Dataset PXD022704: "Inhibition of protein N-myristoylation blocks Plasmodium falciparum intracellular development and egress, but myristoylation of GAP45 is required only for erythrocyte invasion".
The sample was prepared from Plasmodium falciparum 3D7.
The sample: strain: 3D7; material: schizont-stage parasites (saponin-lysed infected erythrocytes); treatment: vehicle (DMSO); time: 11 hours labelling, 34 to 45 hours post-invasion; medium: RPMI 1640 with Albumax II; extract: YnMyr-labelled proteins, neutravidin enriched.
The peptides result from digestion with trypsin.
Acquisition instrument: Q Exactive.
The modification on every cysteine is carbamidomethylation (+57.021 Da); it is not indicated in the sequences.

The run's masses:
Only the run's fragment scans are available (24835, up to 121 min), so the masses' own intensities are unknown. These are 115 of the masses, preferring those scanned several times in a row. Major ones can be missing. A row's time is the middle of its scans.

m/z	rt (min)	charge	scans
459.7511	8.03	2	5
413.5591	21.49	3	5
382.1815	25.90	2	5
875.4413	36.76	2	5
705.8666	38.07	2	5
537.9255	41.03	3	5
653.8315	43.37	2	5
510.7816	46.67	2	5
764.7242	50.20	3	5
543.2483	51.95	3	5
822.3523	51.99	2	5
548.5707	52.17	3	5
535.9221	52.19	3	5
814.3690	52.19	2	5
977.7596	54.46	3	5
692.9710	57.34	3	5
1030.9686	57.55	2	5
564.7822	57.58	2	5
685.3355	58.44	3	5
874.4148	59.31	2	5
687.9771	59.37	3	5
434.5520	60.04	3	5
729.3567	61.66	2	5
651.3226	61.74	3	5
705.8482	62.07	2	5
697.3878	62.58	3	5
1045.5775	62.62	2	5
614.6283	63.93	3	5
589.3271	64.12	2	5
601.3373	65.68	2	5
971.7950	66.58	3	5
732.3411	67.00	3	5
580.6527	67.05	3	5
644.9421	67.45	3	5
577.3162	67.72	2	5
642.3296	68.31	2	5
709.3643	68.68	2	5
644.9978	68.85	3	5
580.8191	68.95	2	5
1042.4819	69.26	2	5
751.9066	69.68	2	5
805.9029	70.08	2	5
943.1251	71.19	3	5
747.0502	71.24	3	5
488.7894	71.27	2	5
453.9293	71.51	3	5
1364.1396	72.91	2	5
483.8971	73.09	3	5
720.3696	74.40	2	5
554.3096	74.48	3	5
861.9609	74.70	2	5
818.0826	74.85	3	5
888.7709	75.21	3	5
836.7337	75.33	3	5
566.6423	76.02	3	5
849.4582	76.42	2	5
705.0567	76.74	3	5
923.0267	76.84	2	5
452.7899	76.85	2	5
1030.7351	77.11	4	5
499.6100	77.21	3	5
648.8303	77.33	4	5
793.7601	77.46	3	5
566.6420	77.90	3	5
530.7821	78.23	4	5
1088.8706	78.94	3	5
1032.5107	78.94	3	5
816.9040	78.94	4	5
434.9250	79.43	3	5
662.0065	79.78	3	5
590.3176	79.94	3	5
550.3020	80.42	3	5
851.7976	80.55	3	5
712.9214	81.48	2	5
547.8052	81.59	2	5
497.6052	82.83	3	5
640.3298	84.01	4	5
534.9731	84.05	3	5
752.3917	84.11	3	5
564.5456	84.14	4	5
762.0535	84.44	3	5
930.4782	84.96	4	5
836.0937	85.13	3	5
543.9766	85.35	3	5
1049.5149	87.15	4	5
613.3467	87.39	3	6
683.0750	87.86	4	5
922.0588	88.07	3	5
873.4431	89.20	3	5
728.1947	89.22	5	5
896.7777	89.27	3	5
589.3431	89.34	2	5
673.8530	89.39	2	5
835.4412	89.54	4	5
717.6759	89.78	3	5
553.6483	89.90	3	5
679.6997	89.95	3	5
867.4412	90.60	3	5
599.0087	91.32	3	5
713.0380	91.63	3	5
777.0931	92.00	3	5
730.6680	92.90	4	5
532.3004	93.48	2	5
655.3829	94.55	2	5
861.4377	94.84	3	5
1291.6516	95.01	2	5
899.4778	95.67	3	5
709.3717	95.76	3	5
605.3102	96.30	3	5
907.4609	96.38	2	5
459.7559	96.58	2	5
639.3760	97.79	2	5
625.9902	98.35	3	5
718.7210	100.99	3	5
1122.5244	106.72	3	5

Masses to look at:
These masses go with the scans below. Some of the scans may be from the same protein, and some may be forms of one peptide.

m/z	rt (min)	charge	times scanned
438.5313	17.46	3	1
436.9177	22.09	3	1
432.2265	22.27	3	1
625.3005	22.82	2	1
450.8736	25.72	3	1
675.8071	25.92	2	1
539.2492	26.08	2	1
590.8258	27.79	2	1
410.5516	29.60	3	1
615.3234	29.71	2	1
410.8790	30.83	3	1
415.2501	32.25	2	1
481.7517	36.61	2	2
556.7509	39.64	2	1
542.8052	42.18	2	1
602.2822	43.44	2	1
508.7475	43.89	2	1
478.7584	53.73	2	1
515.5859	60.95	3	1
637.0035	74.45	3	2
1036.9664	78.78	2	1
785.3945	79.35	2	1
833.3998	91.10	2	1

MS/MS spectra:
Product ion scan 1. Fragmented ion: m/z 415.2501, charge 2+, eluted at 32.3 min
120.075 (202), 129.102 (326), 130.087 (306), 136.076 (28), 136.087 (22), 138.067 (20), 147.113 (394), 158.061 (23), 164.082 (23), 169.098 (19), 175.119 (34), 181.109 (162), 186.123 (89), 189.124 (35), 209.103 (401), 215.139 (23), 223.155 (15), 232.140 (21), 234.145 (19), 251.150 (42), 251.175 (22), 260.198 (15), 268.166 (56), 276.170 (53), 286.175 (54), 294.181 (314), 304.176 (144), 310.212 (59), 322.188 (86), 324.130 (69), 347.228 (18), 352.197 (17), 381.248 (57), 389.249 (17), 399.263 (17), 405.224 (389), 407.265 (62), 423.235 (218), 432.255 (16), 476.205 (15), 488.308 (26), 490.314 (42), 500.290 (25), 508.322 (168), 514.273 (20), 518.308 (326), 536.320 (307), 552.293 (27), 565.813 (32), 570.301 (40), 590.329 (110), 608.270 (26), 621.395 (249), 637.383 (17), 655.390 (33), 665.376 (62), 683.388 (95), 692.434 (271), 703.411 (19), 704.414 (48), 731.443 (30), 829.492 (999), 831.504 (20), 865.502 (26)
What it could be:
1) HALTLFK (99%)
From: Cytoadherence linked asexual protein 9 (PF3D7_0935800, Q8I2G2)
Matched peaks: 129.10: y1-18 | 130.09: y1-17 | 147.11: y1 | 181.11: a2 | 209.10: b2 | 215.14: int(LT) | 268.17: int(ALT-18) | 276.17: y2-18 | 286.18: int(ALT) | 294.18: y2 | 304.18: b3-18 | 322.19: b3 | 399.26: int(ALTL) | 405.22: b4-18 | 407.27: y3 | 423.24: b4 | 508.32: a5 | 518.31: b5-18 | 536.32: b5 | 621.40: y5 | 655.39: a6 | 665.38: b6-18 | 683.39: b6 | 692.43: y6 | 829.49: precursor

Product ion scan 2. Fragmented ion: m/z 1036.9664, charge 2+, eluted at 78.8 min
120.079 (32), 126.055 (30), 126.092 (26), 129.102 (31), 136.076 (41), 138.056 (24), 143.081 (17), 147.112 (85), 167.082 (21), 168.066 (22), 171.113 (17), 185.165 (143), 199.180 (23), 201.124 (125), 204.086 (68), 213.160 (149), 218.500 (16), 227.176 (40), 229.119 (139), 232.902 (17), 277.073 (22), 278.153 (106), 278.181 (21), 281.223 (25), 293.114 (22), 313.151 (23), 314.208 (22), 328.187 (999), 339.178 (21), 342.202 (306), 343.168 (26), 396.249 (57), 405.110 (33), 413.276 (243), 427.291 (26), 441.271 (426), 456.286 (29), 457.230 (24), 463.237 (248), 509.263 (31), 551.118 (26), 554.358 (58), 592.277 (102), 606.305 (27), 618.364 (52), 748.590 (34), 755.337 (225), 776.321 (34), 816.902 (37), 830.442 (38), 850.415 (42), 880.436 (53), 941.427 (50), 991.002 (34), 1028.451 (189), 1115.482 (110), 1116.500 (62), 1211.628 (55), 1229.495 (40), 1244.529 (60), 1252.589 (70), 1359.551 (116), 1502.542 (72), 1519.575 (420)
What it could be:
1) VLDLICDESSWYEGQMK (99%)
From: Cytoadherence linked asexual protein 9 (PF3D7_0935800, Q8I2G2)
Matched peaks: 129.10: y1-18 | 136.08: Imm-Y | 147.11: y1 | 185.17: a2 | 199.18: int(LI-28) | 201.12: int(LD-28) | 213.16: b2 | 227.18: int(LI) | 229.12: int(LD) | 278.15: y2 | 293.11: int(YE) | 328.19: b3 | 342.20: int(LDL) | 405.11: int(CDE) | 413.28: a4 | 441.27: b4 | 463.24: y4 | 554.36: b5 | 592.28: y5 | 755.34: y6 | 941.43: y7 | 1028.45: y8 | 1115.48: y9 | 1244.53: y10 | 1359.55: y11 | 1502.54: y12-17 | 1519.58: y12

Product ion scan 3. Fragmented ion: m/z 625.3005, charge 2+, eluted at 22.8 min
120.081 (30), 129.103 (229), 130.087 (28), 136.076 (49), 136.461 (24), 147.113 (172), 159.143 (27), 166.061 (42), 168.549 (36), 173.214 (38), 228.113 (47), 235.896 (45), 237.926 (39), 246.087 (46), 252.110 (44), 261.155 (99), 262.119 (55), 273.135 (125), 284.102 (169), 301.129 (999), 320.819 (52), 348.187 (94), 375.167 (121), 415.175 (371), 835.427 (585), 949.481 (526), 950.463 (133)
What it could be:
1) YHNPYNISNK (99%)
From: Cytoadherence linked asexual protein 9 (PF3D7_0935800, Q8I2G2)
Matched peaks: 129.10: y1-18 | 130.09: y1-17 | 136.08: Imm-Y | 147.11: y1 | 252.11: int(HN) | 261.16: y2 | 273.14: a2 | 301.13: b2 | 348.19: y3 | 375.17: int(NPY) | 415.18: b3 | 835.43: y7 | 949.48: y8

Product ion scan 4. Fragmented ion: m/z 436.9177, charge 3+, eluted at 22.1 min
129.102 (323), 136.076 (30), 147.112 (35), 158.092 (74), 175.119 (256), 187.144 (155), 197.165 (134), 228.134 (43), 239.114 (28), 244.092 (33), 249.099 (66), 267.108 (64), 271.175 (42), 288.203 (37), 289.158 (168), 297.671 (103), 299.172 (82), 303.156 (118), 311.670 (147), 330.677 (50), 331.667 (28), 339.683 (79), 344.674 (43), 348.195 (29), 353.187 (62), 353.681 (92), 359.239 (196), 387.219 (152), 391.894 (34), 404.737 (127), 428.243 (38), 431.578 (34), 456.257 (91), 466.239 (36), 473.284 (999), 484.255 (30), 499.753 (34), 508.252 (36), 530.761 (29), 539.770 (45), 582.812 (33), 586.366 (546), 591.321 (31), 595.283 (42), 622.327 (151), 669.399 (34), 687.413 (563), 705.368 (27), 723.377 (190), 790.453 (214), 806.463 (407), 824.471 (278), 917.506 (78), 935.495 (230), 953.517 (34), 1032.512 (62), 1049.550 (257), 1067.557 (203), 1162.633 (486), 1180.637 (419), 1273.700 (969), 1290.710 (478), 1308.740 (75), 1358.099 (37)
What it could be:
1) KLNEHTINALR (99%)
From: Cytoadherence linked asexual protein 9 (PF3D7_0935800, Q8I2G2)
Matched peaks: 158.09: y1-17 | 175.12: y1 | 228.13: int(LN) | 239.11: int(HT) | 244.09: int(NE) | 249.10: int(EH-18) | 267.11: int(EH) | 271.18: y2-17 | 288.20: y2 | 299.17: int(INA) | 303.16: b5-17(2+) | 311.67: b5(2+) | 353.19: b6-18(2+) | 353.68: b6-17(2+) | 359.24: y3 | 456.26: y4-17 | 466.24: int(HTIN) | 473.28: y4 | 586.37: y5 | 622.33: b5 | 669.40: y6-18 | 687.41: y6 | 705.37: b6-18 | 723.38: b6 | 806.46: y7-18 | 824.47: y7 | 935.50: y8-18 | 953.52: y8 | 1049.55: y9-18 | 1067.56: y9 | 1162.63: y10-18 | 1180.64: y10 | 1308.74: precursor

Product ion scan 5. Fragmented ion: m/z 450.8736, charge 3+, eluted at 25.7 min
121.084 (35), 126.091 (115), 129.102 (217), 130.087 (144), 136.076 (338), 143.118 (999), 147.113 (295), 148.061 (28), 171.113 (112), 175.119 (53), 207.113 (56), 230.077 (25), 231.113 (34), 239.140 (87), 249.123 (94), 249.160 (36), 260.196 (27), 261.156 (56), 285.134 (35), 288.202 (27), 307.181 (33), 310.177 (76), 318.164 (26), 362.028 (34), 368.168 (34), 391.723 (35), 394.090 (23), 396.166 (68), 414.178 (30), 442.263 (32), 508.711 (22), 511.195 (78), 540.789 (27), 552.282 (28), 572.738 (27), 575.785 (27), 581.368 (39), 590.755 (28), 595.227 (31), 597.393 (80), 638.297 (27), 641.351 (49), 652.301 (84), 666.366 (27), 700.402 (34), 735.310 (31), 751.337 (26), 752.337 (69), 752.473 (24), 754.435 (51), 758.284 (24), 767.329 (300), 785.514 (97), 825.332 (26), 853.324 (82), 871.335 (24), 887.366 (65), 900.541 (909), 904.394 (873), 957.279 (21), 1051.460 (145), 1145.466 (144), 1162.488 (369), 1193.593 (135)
What it could be:
1) GIEFHDNNNYK (99%)
From: Cytoadherence linked asexual protein 9 (PF3D7_0935800, Q8I2G2)
Matched peaks: 129.10: y1-18 | 130.09: y1-17 | 136.08: Imm-Y | 143.12: a2 | 147.11: y1 | 171.11: b2 | 230.08: int(DN) | 285.13: int(FH) | 310.18: y2 | 396.17: int(EFH-18) | 414.18: int(EFH) | 590.76: y9(2+) | 638.30: y10-18(2+) | 652.30: y5 | 767.33: y6 | 887.37: y7-17 | 904.39: y7 | 1051.46: y8 | 1162.49: y9-18

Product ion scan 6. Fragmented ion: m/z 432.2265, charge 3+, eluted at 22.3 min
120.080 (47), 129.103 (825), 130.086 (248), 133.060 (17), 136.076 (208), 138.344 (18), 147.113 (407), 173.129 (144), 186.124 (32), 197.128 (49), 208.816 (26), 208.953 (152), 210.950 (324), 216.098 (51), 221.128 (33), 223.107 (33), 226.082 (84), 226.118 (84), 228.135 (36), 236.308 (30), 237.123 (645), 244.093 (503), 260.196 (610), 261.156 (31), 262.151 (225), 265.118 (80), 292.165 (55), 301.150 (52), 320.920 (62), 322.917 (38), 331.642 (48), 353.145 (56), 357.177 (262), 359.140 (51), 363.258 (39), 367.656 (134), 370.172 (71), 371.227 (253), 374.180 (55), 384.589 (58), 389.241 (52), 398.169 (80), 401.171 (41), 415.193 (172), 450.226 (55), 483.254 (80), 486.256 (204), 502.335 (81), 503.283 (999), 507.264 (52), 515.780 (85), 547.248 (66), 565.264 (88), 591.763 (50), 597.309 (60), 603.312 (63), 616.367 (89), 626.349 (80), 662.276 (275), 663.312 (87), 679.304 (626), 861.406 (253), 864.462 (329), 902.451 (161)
What it could be:
1) TYKGDNINEIK (99%)
From: Cytoadherence linked asexual protein 9 (PF3D7_0935800, Q8I2G2)
Matched peaks: 129.10: y1-18 | 130.09: y1-17 | 136.08: Imm-Y | 147.11: y1 | 186.12: int(KG) | 216.10: int(NE-28) | 226.08: int(NE-18) | 228.14: int(NI) | 237.12: a2 | 244.09: int(NE) | 260.20: y2 | 265.12: b2 | 292.17: int(YK) | 301.15: int(KGD) | 331.64: b6-17(2+) | 357.18: int(INE) | 371.23: y3-18 | 389.24: y3 | 415.19: int(KGDN) | 486.26: y4-17 | 503.28: y4 | 507.26: y9-17(2+) | 515.78: y9(2+) | 547.25: b5-18 | 565.26: b5 | 597.31: y10(2+) | 616.37: y5 | 662.28: b6-17 | 679.30: b6 | 902.45: y8

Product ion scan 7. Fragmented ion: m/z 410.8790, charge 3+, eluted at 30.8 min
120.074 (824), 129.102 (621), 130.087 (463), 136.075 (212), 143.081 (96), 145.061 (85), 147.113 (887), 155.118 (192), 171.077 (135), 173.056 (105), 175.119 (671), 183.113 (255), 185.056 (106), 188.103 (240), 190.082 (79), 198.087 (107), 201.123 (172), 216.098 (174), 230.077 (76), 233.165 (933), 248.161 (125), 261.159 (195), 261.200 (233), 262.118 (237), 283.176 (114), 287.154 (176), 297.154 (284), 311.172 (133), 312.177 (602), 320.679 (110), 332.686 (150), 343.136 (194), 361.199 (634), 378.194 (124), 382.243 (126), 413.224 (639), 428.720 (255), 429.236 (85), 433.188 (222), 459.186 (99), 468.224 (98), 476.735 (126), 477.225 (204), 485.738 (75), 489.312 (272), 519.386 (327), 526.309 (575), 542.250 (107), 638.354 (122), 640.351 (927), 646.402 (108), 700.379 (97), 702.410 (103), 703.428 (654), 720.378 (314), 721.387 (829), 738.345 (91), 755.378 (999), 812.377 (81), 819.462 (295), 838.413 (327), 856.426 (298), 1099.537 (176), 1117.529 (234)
What it could be:
1) IFNTN(+0.98)NLTHR (99%)
From: Cytoadherence linked asexual protein 9 (PF3D7_0935800, Q8I2G2)
Matched peaks: 175.12: y1 | 188.10: int(NT-28) | 198.09: int(NT-18) | 216.10: int(NT) | 230.08: int(N(+0.98)N) | 233.17: a2 | 261.16: b2 | 262.12: int(FN) | 312.18: y2 | 320.68: y5(2+) | 378.19: y6(2+) | 413.22: y3 | 428.72: y7(2+) | 476.74: y8-18(2+) | 477.23: y8-17(2+) | 485.74: y8(2+) | 526.31: y4 | 640.35: y5 | 738.35: y6-17 | 755.38: y6 | 838.41: y7-18 | 856.43: y7 | 1099.54: y9-18 | 1117.53: y9

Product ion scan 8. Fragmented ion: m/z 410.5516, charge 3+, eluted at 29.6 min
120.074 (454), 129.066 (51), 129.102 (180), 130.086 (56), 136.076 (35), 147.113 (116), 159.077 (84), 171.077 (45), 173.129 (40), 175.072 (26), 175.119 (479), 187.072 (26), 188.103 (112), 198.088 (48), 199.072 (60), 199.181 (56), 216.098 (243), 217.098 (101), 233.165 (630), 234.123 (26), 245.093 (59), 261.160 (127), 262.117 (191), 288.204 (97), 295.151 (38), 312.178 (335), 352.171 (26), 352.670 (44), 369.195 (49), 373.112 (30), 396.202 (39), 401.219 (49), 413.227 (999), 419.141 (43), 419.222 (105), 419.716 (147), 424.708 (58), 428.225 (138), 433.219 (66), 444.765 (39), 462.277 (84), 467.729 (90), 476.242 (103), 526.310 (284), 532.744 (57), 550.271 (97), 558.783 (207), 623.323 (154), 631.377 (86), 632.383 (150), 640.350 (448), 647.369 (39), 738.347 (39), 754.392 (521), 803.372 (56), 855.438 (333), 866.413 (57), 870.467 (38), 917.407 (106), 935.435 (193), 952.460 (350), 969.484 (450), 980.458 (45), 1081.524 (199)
Against scan 7, this peptide measures about 0.98 Da lighter. The peaks in common include that scan's b2, y1, y2, y3, y4 and y5. Moved by the same mass, divided by the ion's charge: scan 7's y6 to 754.39, y7 to 855.44, y7(2+) to 428.23.
What it could be:
1) IFNTNNLTHR (99%)
From: Cytoadherence linked asexual protein 9 (PF3D7_0935800, Q8I2G2)
Matched peaks: 175.12: y1 | 188.10: int(NT-28) | 198.09: int(NT-18) | 216.10: int(NT) | 233.17: a2 | 234.12: int(FN-28) | 261.16: b2 | 262.12: int(FN) | 295.15: y2-17 | 312.18: y2 | 396.20: y3-17 | 413.23: y3 | 419.22: y7-18(2+) | 419.72: y7-17(2+) | 428.23: y7(2+) | 526.31: y4 | 550.27: y9-17(2+) | 558.78: y9(2+) | 623.32: y5-17 | 640.35: y5 | 754.39: y6 | 855.44: y7 | 952.46: y8-17 | 969.48: y8

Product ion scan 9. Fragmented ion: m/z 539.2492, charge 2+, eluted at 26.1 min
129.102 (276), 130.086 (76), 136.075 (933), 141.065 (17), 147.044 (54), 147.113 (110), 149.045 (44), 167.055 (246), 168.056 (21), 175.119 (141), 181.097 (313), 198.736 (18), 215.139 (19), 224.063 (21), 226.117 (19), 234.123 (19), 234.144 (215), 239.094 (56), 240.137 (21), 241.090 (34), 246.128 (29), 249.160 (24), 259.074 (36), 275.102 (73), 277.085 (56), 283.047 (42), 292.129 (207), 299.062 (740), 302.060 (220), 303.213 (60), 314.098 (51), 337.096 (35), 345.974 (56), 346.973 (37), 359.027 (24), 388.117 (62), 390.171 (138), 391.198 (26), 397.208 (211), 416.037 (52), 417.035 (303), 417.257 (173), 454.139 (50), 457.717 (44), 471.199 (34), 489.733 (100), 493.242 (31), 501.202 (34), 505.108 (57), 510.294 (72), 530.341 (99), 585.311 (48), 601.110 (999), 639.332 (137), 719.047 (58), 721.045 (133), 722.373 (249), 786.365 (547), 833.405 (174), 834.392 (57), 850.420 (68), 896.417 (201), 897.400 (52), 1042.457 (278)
What it could be:
1) YQM(+15.99)ELYSK (99%)
From: Cytoadherence linked asexual protein 9 (PF3D7_0935800, Q8I2G2)
Matched peaks: 129.10: y1-18 | 130.09: y1-17 | 136.08: Imm-Y | 147.11: y1 | 234.14: y2 | 275.10: b2-17 | 292.13: b2 | 390.17: int(M(+15.99)EL) | 397.21: y3 | 457.72: y7(2+) | 510.29: y4 | 639.33: y5 | 722.37: y6-64 | 786.37: y6 | 896.42: y7-18 | 897.40: y7-17

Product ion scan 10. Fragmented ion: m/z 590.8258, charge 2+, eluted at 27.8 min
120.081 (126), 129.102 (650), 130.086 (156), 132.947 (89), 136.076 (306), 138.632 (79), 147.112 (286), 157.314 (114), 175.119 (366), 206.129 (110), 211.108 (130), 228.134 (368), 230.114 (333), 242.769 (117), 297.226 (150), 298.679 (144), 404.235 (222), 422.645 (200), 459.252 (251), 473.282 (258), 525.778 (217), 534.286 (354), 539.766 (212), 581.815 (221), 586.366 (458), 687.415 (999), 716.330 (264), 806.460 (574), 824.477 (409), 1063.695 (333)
Against scan 4, this peptide measures about 128.09 Da lighter. Shared peaks include scan 4's y1, y4, y5, y6 and y7.
What it could be:
1) LNEHTINALR (99%)
From: Cytoadherence linked asexual protein 9 (PF3D7_0935800, Q8I2G2)
Matched peaks: 175.12: y1 | 211.11: b2-17 | 228.13: b2 | 473.28: y4 | 534.29: y9(2+) | 581.82: precursor-18(2+) | 586.37: y5 | 687.42: y6 | 806.46: y7-18 | 824.48: y7

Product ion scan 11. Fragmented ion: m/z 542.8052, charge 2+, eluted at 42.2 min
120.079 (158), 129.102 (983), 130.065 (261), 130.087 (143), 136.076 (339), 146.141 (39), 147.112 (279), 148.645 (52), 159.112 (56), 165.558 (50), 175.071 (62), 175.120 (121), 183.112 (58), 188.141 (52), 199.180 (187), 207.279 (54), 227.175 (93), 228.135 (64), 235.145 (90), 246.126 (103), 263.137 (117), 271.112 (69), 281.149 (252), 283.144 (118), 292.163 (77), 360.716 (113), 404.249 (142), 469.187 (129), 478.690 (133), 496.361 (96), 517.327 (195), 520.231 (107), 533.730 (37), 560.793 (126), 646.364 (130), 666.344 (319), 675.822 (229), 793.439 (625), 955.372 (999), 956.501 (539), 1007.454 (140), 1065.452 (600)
What it could be:
1) KYFEIGSLK (99%)
From: Cytoadherence linked asexual protein 9 (PF3D7_0935800, Q8I2G2)
Matched peaks: 120.08: Imm-F | 129.10: y1-18 | 130.09: y1-17 | 136.08: Imm-Y | 147.11: y1 | 292.16: b2 | 404.25: y4 | 517.33: y5 | 646.36: y6 | 793.44: y7 | 956.50: y8

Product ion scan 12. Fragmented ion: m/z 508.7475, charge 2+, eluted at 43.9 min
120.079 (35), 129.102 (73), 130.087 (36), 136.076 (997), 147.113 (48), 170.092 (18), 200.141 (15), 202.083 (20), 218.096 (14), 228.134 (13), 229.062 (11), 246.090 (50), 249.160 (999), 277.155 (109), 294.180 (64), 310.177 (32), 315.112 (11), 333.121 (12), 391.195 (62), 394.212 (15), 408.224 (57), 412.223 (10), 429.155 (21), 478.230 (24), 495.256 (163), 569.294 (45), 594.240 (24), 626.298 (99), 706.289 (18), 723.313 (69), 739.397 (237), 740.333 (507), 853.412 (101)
What it could be:
1) YLNMSNFK (99%)
From: Cytoadherence linked asexual protein 9 (PF3D7_0935800, Q8I2G2)
Matched peaks: 120.08: Imm-F | 129.10: y1-18 | 130.09: y1-17 | 136.08: Imm-Y | 147.11: y1 | 200.14: int(LN-28) | 202.08: int(SN) | 218.10: int(NM-28) | 228.13: int(LN) | 246.09: int(NM) | 249.16: a2 | 277.16: b2 | 294.18: y2 | 315.11: int(NMS-18) | 333.12: int(NMS) | 391.20: b3 | 408.22: y3 | 478.23: y4-17 | 495.26: y4 | 626.30: y5 | 706.29: b6-17 | 723.31: b6 | 740.33: y6 | 853.41: y7

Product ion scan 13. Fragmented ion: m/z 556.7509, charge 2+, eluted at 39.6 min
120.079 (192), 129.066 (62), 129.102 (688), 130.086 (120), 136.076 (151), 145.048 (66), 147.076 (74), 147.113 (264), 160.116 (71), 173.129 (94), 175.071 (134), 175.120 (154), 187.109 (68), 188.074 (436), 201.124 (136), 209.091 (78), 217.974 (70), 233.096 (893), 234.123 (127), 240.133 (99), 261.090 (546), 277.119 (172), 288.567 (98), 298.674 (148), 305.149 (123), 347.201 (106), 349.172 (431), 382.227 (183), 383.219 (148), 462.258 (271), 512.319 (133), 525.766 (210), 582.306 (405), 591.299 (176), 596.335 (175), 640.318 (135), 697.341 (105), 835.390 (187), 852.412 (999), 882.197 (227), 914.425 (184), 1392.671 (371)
What it could be:
1) MENFEISDK (99%)
From: Uncharacterized protein (PF3D7_0815500, Q8IAZ2)
Matched peaks: 120.08: Imm-F | 129.10: y1-18 | 130.09: y1-17 | 147.11: y1 | 173.13: int(IS-28) | 201.12: int(IS) | 233.10: a2 | 261.09: b2 | 277.12: int(FE) | 349.17: y3 | 462.26: y4 | 591.30: y5 | 835.39: y7-17 | 852.41: y7

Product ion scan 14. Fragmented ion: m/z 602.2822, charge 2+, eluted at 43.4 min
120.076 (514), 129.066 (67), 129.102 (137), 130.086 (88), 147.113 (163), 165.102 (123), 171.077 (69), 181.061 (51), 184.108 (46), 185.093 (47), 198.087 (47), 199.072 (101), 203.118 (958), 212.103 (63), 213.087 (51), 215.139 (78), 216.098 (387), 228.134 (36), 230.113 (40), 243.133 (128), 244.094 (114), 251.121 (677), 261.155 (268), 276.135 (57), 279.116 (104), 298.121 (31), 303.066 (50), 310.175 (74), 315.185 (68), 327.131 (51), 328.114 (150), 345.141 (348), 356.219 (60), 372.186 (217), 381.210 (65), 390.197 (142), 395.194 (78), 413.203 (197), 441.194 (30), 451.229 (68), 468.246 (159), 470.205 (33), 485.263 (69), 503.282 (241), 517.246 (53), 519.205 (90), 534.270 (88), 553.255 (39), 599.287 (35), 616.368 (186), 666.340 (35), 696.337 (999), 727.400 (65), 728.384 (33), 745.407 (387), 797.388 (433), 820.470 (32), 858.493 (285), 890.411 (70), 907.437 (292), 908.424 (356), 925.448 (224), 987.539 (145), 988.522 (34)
What it could be:
1) FMQTPMSAYK (99%)
From: Cytoadherence linked asexual protein 9 (PF3D7_0935800, Q8I2G2)
Matched peaks: 129.10: y1-18 | 130.09: y1-17 | 147.11: y1 | 251.12: a2 | 279.12: b2 | 310.18: y2 | 381.21: y3 | 390.20: y7-18(2+) | 468.25: y4 | 599.29: y5 | 696.34: y6 | 797.39: y7 | 907.44: y8-18 | 908.42: y8-17 | 925.45: y8

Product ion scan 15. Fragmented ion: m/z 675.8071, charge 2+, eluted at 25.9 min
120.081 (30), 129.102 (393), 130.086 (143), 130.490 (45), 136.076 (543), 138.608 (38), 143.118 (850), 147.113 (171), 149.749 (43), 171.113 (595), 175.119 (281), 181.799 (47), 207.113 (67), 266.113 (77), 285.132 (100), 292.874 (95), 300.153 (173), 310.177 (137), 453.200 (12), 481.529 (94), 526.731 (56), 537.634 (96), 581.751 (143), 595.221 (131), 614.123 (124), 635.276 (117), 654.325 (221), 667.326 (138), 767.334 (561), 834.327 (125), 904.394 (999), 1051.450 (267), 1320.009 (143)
Same neutral mass as scan 5, in a different charge state and at about the same time. Shared peaks include that scan's b2, y1, y2, y6, y7 and y8.
What it could be:
1) GIEFHDNNNYK (99%)
From: Cytoadherence linked asexual protein 9 (PF3D7_0935800, Q8I2G2)
Matched peaks: 120.08: Imm-F | 129.10: y1-18 | 130.09: y1-17 | 136.08: Imm-Y | 143.12: a2 | 147.11: y1 | 171.11: b2 | 285.13: int(FH) | 300.15: b3 | 310.18: y2 | 581.75: y9-18(2+) | 635.28: y5-17 | 767.33: y6 | 904.39: y7 | 1051.45: y8

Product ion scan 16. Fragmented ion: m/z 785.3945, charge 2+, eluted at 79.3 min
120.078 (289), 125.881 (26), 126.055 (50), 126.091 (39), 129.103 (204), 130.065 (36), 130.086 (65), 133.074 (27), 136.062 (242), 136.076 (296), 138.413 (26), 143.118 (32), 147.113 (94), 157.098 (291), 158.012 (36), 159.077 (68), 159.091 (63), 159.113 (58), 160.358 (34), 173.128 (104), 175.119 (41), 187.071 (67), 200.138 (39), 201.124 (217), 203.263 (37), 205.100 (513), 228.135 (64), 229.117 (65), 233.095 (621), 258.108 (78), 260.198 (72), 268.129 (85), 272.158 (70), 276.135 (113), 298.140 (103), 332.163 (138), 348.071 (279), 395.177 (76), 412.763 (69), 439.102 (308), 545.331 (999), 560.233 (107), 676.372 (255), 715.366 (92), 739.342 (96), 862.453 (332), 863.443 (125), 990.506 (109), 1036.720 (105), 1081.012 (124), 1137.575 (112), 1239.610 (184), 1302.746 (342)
What it could be:
1) TMVTFQWMPSTIK (99%)
From: Cytoadherence linked asexual protein 9 (PF3D7_0935800, Q8I2G2)
Matched peaks: 129.10: y1-18 | 130.09: y1-17 | 147.11: y1 | 159.09: Imm-W | 173.13: int(VT-28) | 201.12: int(VT) | 205.10: a2 | 233.10: b2 | 260.20: y2 | 276.14: int(FQ) | 332.16: b3 | 545.33: y5 | 676.37: y6 | 862.45: y7 | 990.51: y8 | 1137.58: y9

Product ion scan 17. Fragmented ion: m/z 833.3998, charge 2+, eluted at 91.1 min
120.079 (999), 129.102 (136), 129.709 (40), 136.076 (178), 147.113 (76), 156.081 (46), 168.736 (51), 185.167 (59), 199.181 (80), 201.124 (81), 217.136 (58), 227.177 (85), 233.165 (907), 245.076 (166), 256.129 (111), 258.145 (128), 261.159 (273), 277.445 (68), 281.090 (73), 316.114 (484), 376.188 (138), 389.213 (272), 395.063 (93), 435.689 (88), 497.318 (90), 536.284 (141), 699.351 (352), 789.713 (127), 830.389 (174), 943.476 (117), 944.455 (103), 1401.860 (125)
What it could be:
1) FIDEAFLMYFNQK (99%)
From: Cytoadherence linked asexual protein 9 (PF3D7_0935800, Q8I2G2)
Matched peaks: 120.08: Imm-F | 129.10: y1-18 | 136.08: Imm-Y | 147.11: y1 | 233.17: a2 | 245.08: int(DE) | 258.15: y2-17 | 261.16: b2 | 316.11: int(DEA) | 376.19: b3 | 389.21: y3 | 536.28: y4 | 699.35: y5 | 830.39: y6 | 943.48: y7

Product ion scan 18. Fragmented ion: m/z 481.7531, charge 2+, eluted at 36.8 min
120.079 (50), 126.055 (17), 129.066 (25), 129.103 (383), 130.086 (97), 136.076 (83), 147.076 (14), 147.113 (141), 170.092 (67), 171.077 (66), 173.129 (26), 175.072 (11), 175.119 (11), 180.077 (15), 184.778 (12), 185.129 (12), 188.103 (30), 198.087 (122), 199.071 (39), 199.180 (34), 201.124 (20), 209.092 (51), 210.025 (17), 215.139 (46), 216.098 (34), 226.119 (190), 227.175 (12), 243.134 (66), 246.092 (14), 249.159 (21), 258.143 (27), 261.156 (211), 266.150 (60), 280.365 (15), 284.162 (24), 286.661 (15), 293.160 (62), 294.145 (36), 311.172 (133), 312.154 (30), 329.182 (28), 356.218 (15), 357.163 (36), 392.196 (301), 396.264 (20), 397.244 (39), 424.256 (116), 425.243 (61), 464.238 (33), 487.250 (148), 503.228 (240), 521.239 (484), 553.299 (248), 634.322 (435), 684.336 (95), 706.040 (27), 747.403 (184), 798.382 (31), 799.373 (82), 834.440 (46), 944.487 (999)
What it could be:
1) QSLLEMNK (99%)
From: Cytoadherence linked asexual protein 9 (PF3D7_0935800, Q8I2G2)
Matched peaks: 129.10: y1-18 | 130.09: y1-17 | 147.11: y1 | 173.13: int(SL-28) | 188.10: a2 | 198.09: b2-18 | 199.07: b2-17 | 199.18: int(LL-28) | 201.12: int(SL) | 215.14: int(LE-28) | 216.10: b2 | 227.18: int(LL) | 243.13: int(LE) | 246.09: int(MN) | 261.16: y2 | 311.17: b3-18 | 312.15: b3-17 | 329.18: b3 | 356.22: int(LLE) | 392.20: y3 | 424.26: b4-18 | 425.24: b4-17 | 503.23: y4-18 | 521.24: y4 | 553.30: b5-18 | 634.32: y5 | 684.34: b6-18 | 747.40: y6 | 798.38: b7-18 | 799.37: b7-17 | 834.44: y7

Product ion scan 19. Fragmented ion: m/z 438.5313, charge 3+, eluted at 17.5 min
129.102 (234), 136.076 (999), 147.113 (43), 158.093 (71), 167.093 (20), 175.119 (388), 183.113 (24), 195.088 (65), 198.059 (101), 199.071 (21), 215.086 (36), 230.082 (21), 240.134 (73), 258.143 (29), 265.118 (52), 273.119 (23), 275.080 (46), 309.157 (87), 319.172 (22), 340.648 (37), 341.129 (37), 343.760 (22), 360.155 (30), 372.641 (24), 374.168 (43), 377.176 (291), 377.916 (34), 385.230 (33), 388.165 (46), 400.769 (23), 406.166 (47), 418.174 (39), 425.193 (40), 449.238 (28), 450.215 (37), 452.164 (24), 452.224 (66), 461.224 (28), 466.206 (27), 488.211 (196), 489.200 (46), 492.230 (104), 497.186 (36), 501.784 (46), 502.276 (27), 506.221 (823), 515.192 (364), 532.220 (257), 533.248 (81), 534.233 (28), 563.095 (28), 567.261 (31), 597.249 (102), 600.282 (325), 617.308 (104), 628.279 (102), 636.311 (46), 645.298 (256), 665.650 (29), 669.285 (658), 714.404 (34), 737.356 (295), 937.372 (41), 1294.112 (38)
What it could be:
1) KECNIYESDR (99%)
From: Cytoadherence linked asexual protein 9 (PF3D7_0935800, Q8I2G2)
Matched peaks: 136.08: Imm-Y | 158.09: y1-17 | 175.12: y1 | 240.13: b2-18 | 258.14: b2 | 273.12: y2-17 | 275.08: int(CN) | 360.16: y3-17 | 377.18: y3 | 388.17: int(CNI) | 418.17: b3 | 488.21: y4-18 | 489.20: y4-17 | 506.22: y4 | 515.19: b4-17 | 532.22: b4 | 617.31: a5 | 628.28: b5-17 | 645.30: b5 | 669.29: y5

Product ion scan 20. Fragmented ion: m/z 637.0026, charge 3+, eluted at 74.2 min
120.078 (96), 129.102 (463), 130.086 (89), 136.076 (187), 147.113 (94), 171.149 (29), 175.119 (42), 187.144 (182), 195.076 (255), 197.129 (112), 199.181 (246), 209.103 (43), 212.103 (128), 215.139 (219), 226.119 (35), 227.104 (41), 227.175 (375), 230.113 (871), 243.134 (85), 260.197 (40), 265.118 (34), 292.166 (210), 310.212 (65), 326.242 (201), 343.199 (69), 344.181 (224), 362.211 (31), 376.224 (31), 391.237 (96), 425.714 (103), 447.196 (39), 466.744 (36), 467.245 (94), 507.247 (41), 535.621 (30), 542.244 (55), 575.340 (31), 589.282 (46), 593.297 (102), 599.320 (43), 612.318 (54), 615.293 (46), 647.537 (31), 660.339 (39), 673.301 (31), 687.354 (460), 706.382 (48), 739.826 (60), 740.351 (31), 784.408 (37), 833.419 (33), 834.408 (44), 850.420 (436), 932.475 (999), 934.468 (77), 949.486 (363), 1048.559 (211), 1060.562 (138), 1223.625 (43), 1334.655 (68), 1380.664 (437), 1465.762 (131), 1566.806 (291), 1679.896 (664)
What it could be:
1) TQITLEYKPEISDMLK (99%)
From: Cytoadherence linked asexual protein 9 (PF3D7_0935800, Q8I2G2)
Matched peaks: 129.10: y1-18 | 130.09: y1-17 | 136.08: Imm-Y | 147.11: y1 | 187.14: int(IT-28) | 197.13: int(IT-18) | 212.10: b2-18 | 215.14: int(IT) | 227.10: int(PE) | 230.11: b2 | 243.13: int(LE) | 260.20: y2 | 292.17: int(YK) | 343.20: b3 | 344.18: int(TLE) | 391.24: y3 | 466.74: y8(2+) | 507.25: int(TLEY) | 542.24: int(PEISD) | 593.30: y5 | 612.32: y10(2+) | 706.38: y6 | 932.48: y8 | 1060.56: y9 | 1223.63: y10 | 1334.66: y11-18 | 1465.76: y12 | 1566.81: y13 | 1679.90: y14
Probable second peptide in the scan: LLVVYPWTQR [z=2] - 175.12: y1 | 227.18: b2 | 326.24: b3 | 687.35: y5 | 850.42: y6 | 949.49: y7 | 1048.56: y8

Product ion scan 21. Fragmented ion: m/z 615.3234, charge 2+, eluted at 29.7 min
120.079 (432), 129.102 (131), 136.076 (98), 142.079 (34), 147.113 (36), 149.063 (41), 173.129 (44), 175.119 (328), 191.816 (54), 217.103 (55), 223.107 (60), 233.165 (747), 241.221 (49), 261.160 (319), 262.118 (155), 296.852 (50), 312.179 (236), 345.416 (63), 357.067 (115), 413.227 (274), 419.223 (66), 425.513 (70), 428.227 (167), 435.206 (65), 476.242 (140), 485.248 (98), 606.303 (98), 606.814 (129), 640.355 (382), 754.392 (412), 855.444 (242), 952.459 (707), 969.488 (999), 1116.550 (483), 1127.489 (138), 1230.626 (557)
Same neutral mass as scan 8, in a different charge state and at about the same time. Shared peaks include that scan's y1, y2, y3, y5, y6, y7, y7(2+) and y8.
What it could be:
1) IFNTNNLTHR (99%)
From: Cytoadherence linked asexual protein 9 (PF3D7_0935800, Q8I2G2)
Matched peaks: 120.08: Imm-F | 175.12: y1 | 233.17: a2 | 261.16: b2 | 262.12: int(FN) | 312.18: y2 | 413.23: y3 | 419.22: y7-18(2+) | 428.23: y7(2+) | 485.25: y8(2+) | 606.81: precursor-17(2+) | 640.36: y5 | 754.39: y6 | 855.44: y7 | 952.46: y8-17 | 969.49: y8 | 1116.55: y9

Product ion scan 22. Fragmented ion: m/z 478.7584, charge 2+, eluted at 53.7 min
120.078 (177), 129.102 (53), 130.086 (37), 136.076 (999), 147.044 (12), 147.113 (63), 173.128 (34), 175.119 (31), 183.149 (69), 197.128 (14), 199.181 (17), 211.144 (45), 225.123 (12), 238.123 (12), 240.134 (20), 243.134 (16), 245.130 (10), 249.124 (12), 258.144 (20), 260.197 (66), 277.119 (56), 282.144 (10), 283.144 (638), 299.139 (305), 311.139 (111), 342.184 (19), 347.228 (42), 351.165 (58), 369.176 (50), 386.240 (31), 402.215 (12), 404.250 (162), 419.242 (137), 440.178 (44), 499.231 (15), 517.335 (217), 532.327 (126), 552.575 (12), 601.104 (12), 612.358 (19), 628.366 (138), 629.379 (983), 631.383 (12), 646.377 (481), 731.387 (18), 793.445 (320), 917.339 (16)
Against scan 11, the neutral mass is about 128.09 Da lighter. Shared peaks include that scan's y1, y4, y5, y6 and y7.
What it could be:
1) YFEIGSLK (99%)
From: Cytoadherence linked asexual protein 9 (PF3D7_0935800, Q8I2G2)
Matched peaks: 129.10: y1-18 | 130.09: y1-17 | 136.08: Imm-Y | 147.11: y1 | 225.12: int(EI-18) | 240.13: int(IGS-18) | 243.13: int(EI) | 249.12: int(FE-28) | 258.14: int(IGS) | 260.20: y2 | 277.12: int(FE) | 283.14: a2 | 311.14: b2 | 347.23: y3 | 386.24: y4-18 | 404.25: y4 | 440.18: b3 | 517.34: y5 | 628.37: y6-18 | 646.38: y6 | 793.45: y7

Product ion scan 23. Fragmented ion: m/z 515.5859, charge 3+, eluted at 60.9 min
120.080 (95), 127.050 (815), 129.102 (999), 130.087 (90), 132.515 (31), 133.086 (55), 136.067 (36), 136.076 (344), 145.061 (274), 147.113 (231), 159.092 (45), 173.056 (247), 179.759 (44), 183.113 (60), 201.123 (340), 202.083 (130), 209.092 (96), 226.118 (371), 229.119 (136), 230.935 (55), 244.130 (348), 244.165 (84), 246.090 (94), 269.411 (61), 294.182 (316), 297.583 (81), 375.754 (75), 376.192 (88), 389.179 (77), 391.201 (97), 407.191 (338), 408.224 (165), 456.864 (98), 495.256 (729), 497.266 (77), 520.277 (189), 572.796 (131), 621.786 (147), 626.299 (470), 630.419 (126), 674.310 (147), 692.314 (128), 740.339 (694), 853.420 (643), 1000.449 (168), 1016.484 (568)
Relative to scan 12, the neutral mass is about 528.26 Da heavier. The peaks in common include scan 12's y1, y2, y3, y4, y5, y6 and y7.
What it could be:
1) GDLDKYLNMSNFK (99%)
From: Cytoadherence linked asexual protein 9 (PF3D7_0935800, Q8I2G2)
Matched peaks: 120.08: Imm-F | 129.10: y1-18 | 130.09: y1-17 | 136.08: Imm-Y | 145.06: a2 | 147.11: y1 | 173.06: b2 | 201.12: int(DL-28) | 202.08: int(SN) | 229.12: int(DL) | 244.13: int(DK) | 246.09: int(NM) | 294.18: y2 | 391.20: y3-17 | 407.19: int(DKY) | 408.22: y3 | 495.26: y4 | 520.28: int(LDKY) | 572.80: y9(2+) | 621.79: y10-17(2+) | 626.30: y5 | 674.31: b6-18 | 740.34: y6 | 853.42: y7 | 1016.48: y8

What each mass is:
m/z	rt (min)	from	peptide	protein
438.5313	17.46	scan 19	KECNIYESDR	Cytoadherence linked asexual protein 9 (Q8I2G2)
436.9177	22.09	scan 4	KLNEHTINALR	Cytoadherence linked asexual protein 9 (Q8I2G2)
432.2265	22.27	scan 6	TYKGDNINEIK	Cytoadherence linked asexual protein 9 (Q8I2G2)
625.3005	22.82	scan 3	YHNPYNISNK	Cytoadherence linked asexual protein 9 (Q8I2G2)
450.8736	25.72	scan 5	GIEFHDNNNYK	Cytoadherence linked asexual protein 9 (Q8I2G2)
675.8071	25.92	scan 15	GIEFHDNNNYK	Cytoadherence linked asexual protein 9 (Q8I2G2)
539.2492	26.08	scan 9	YQM(+15.99)ELYSK	Cytoadherence linked asexual protein 9 (Q8I2G2)
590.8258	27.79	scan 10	LNEHTINALR	Cytoadherence linked asexual protein 9 (Q8I2G2)
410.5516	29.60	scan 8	IFNTNNLTHR	Cytoadherence linked asexual protein 9 (Q8I2G2)
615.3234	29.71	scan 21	IFNTNNLTHR	Cytoadherence linked asexual protein 9 (Q8I2G2)
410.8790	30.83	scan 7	IFNTN(+0.98)NLTHR	Cytoadherence linked asexual protein 9 (Q8I2G2)
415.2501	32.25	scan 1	HALTLFK	Cytoadherence linked asexual protein 9 (Q8I2G2)
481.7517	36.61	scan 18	QSLLEMNK	Cytoadherence linked asexual protein 9 (Q8I2G2)
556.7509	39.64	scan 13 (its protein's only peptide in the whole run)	MENFEISDK	Uncharacterized protein (Q8IAZ2) (rests on one peptide)
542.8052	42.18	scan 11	KYFEIGSLK	Cytoadherence linked asexual protein 9 (Q8I2G2)
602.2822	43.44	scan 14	FMQTPMSAYK	Cytoadherence linked asexual protein 9 (Q8I2G2)
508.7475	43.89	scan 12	YLNMSNFK	Cytoadherence linked asexual protein 9 (Q8I2G2)
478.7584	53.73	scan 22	YFEIGSLK	Cytoadherence linked asexual protein 9 (Q8I2G2)
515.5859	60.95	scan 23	GDLDKYLNMSNFK	Cytoadherence linked asexual protein 9 (Q8I2G2)
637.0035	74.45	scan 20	TQITLEYKPEISDMLK	Cytoadherence linked asexual protein 9 (Q8I2G2)
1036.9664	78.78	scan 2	VLDLICDESSWYEGQMK	Cytoadherence linked asexual protein 9 (Q8I2G2)
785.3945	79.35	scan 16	TMVTFQWMPSTIK	Cytoadherence linked asexual protein 9 (Q8I2G2)
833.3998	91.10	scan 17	FIDEAFLMYFNQK	Cytoadherence linked asexual protein 9 (Q8I2G2)

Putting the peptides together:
- Scans 1, 2, 3, 4, 5, 6, 7, 8, 9, 10, 11, 12, 14, 15, 16, 17, 18, 19, 20, 21, 22 and 23: 19 peptides of Cytoadherence linked asexual protein 9 (PF3D7_0935800, Q8I2G2). These scans cover residues 24-34, 69-81, 116-131, 145-154, 161-168, 176-186, 191-200, 275-283, 301-317, 347-354, 384-393, 401-411, 628-640 and 763-792 of its 1340 residues.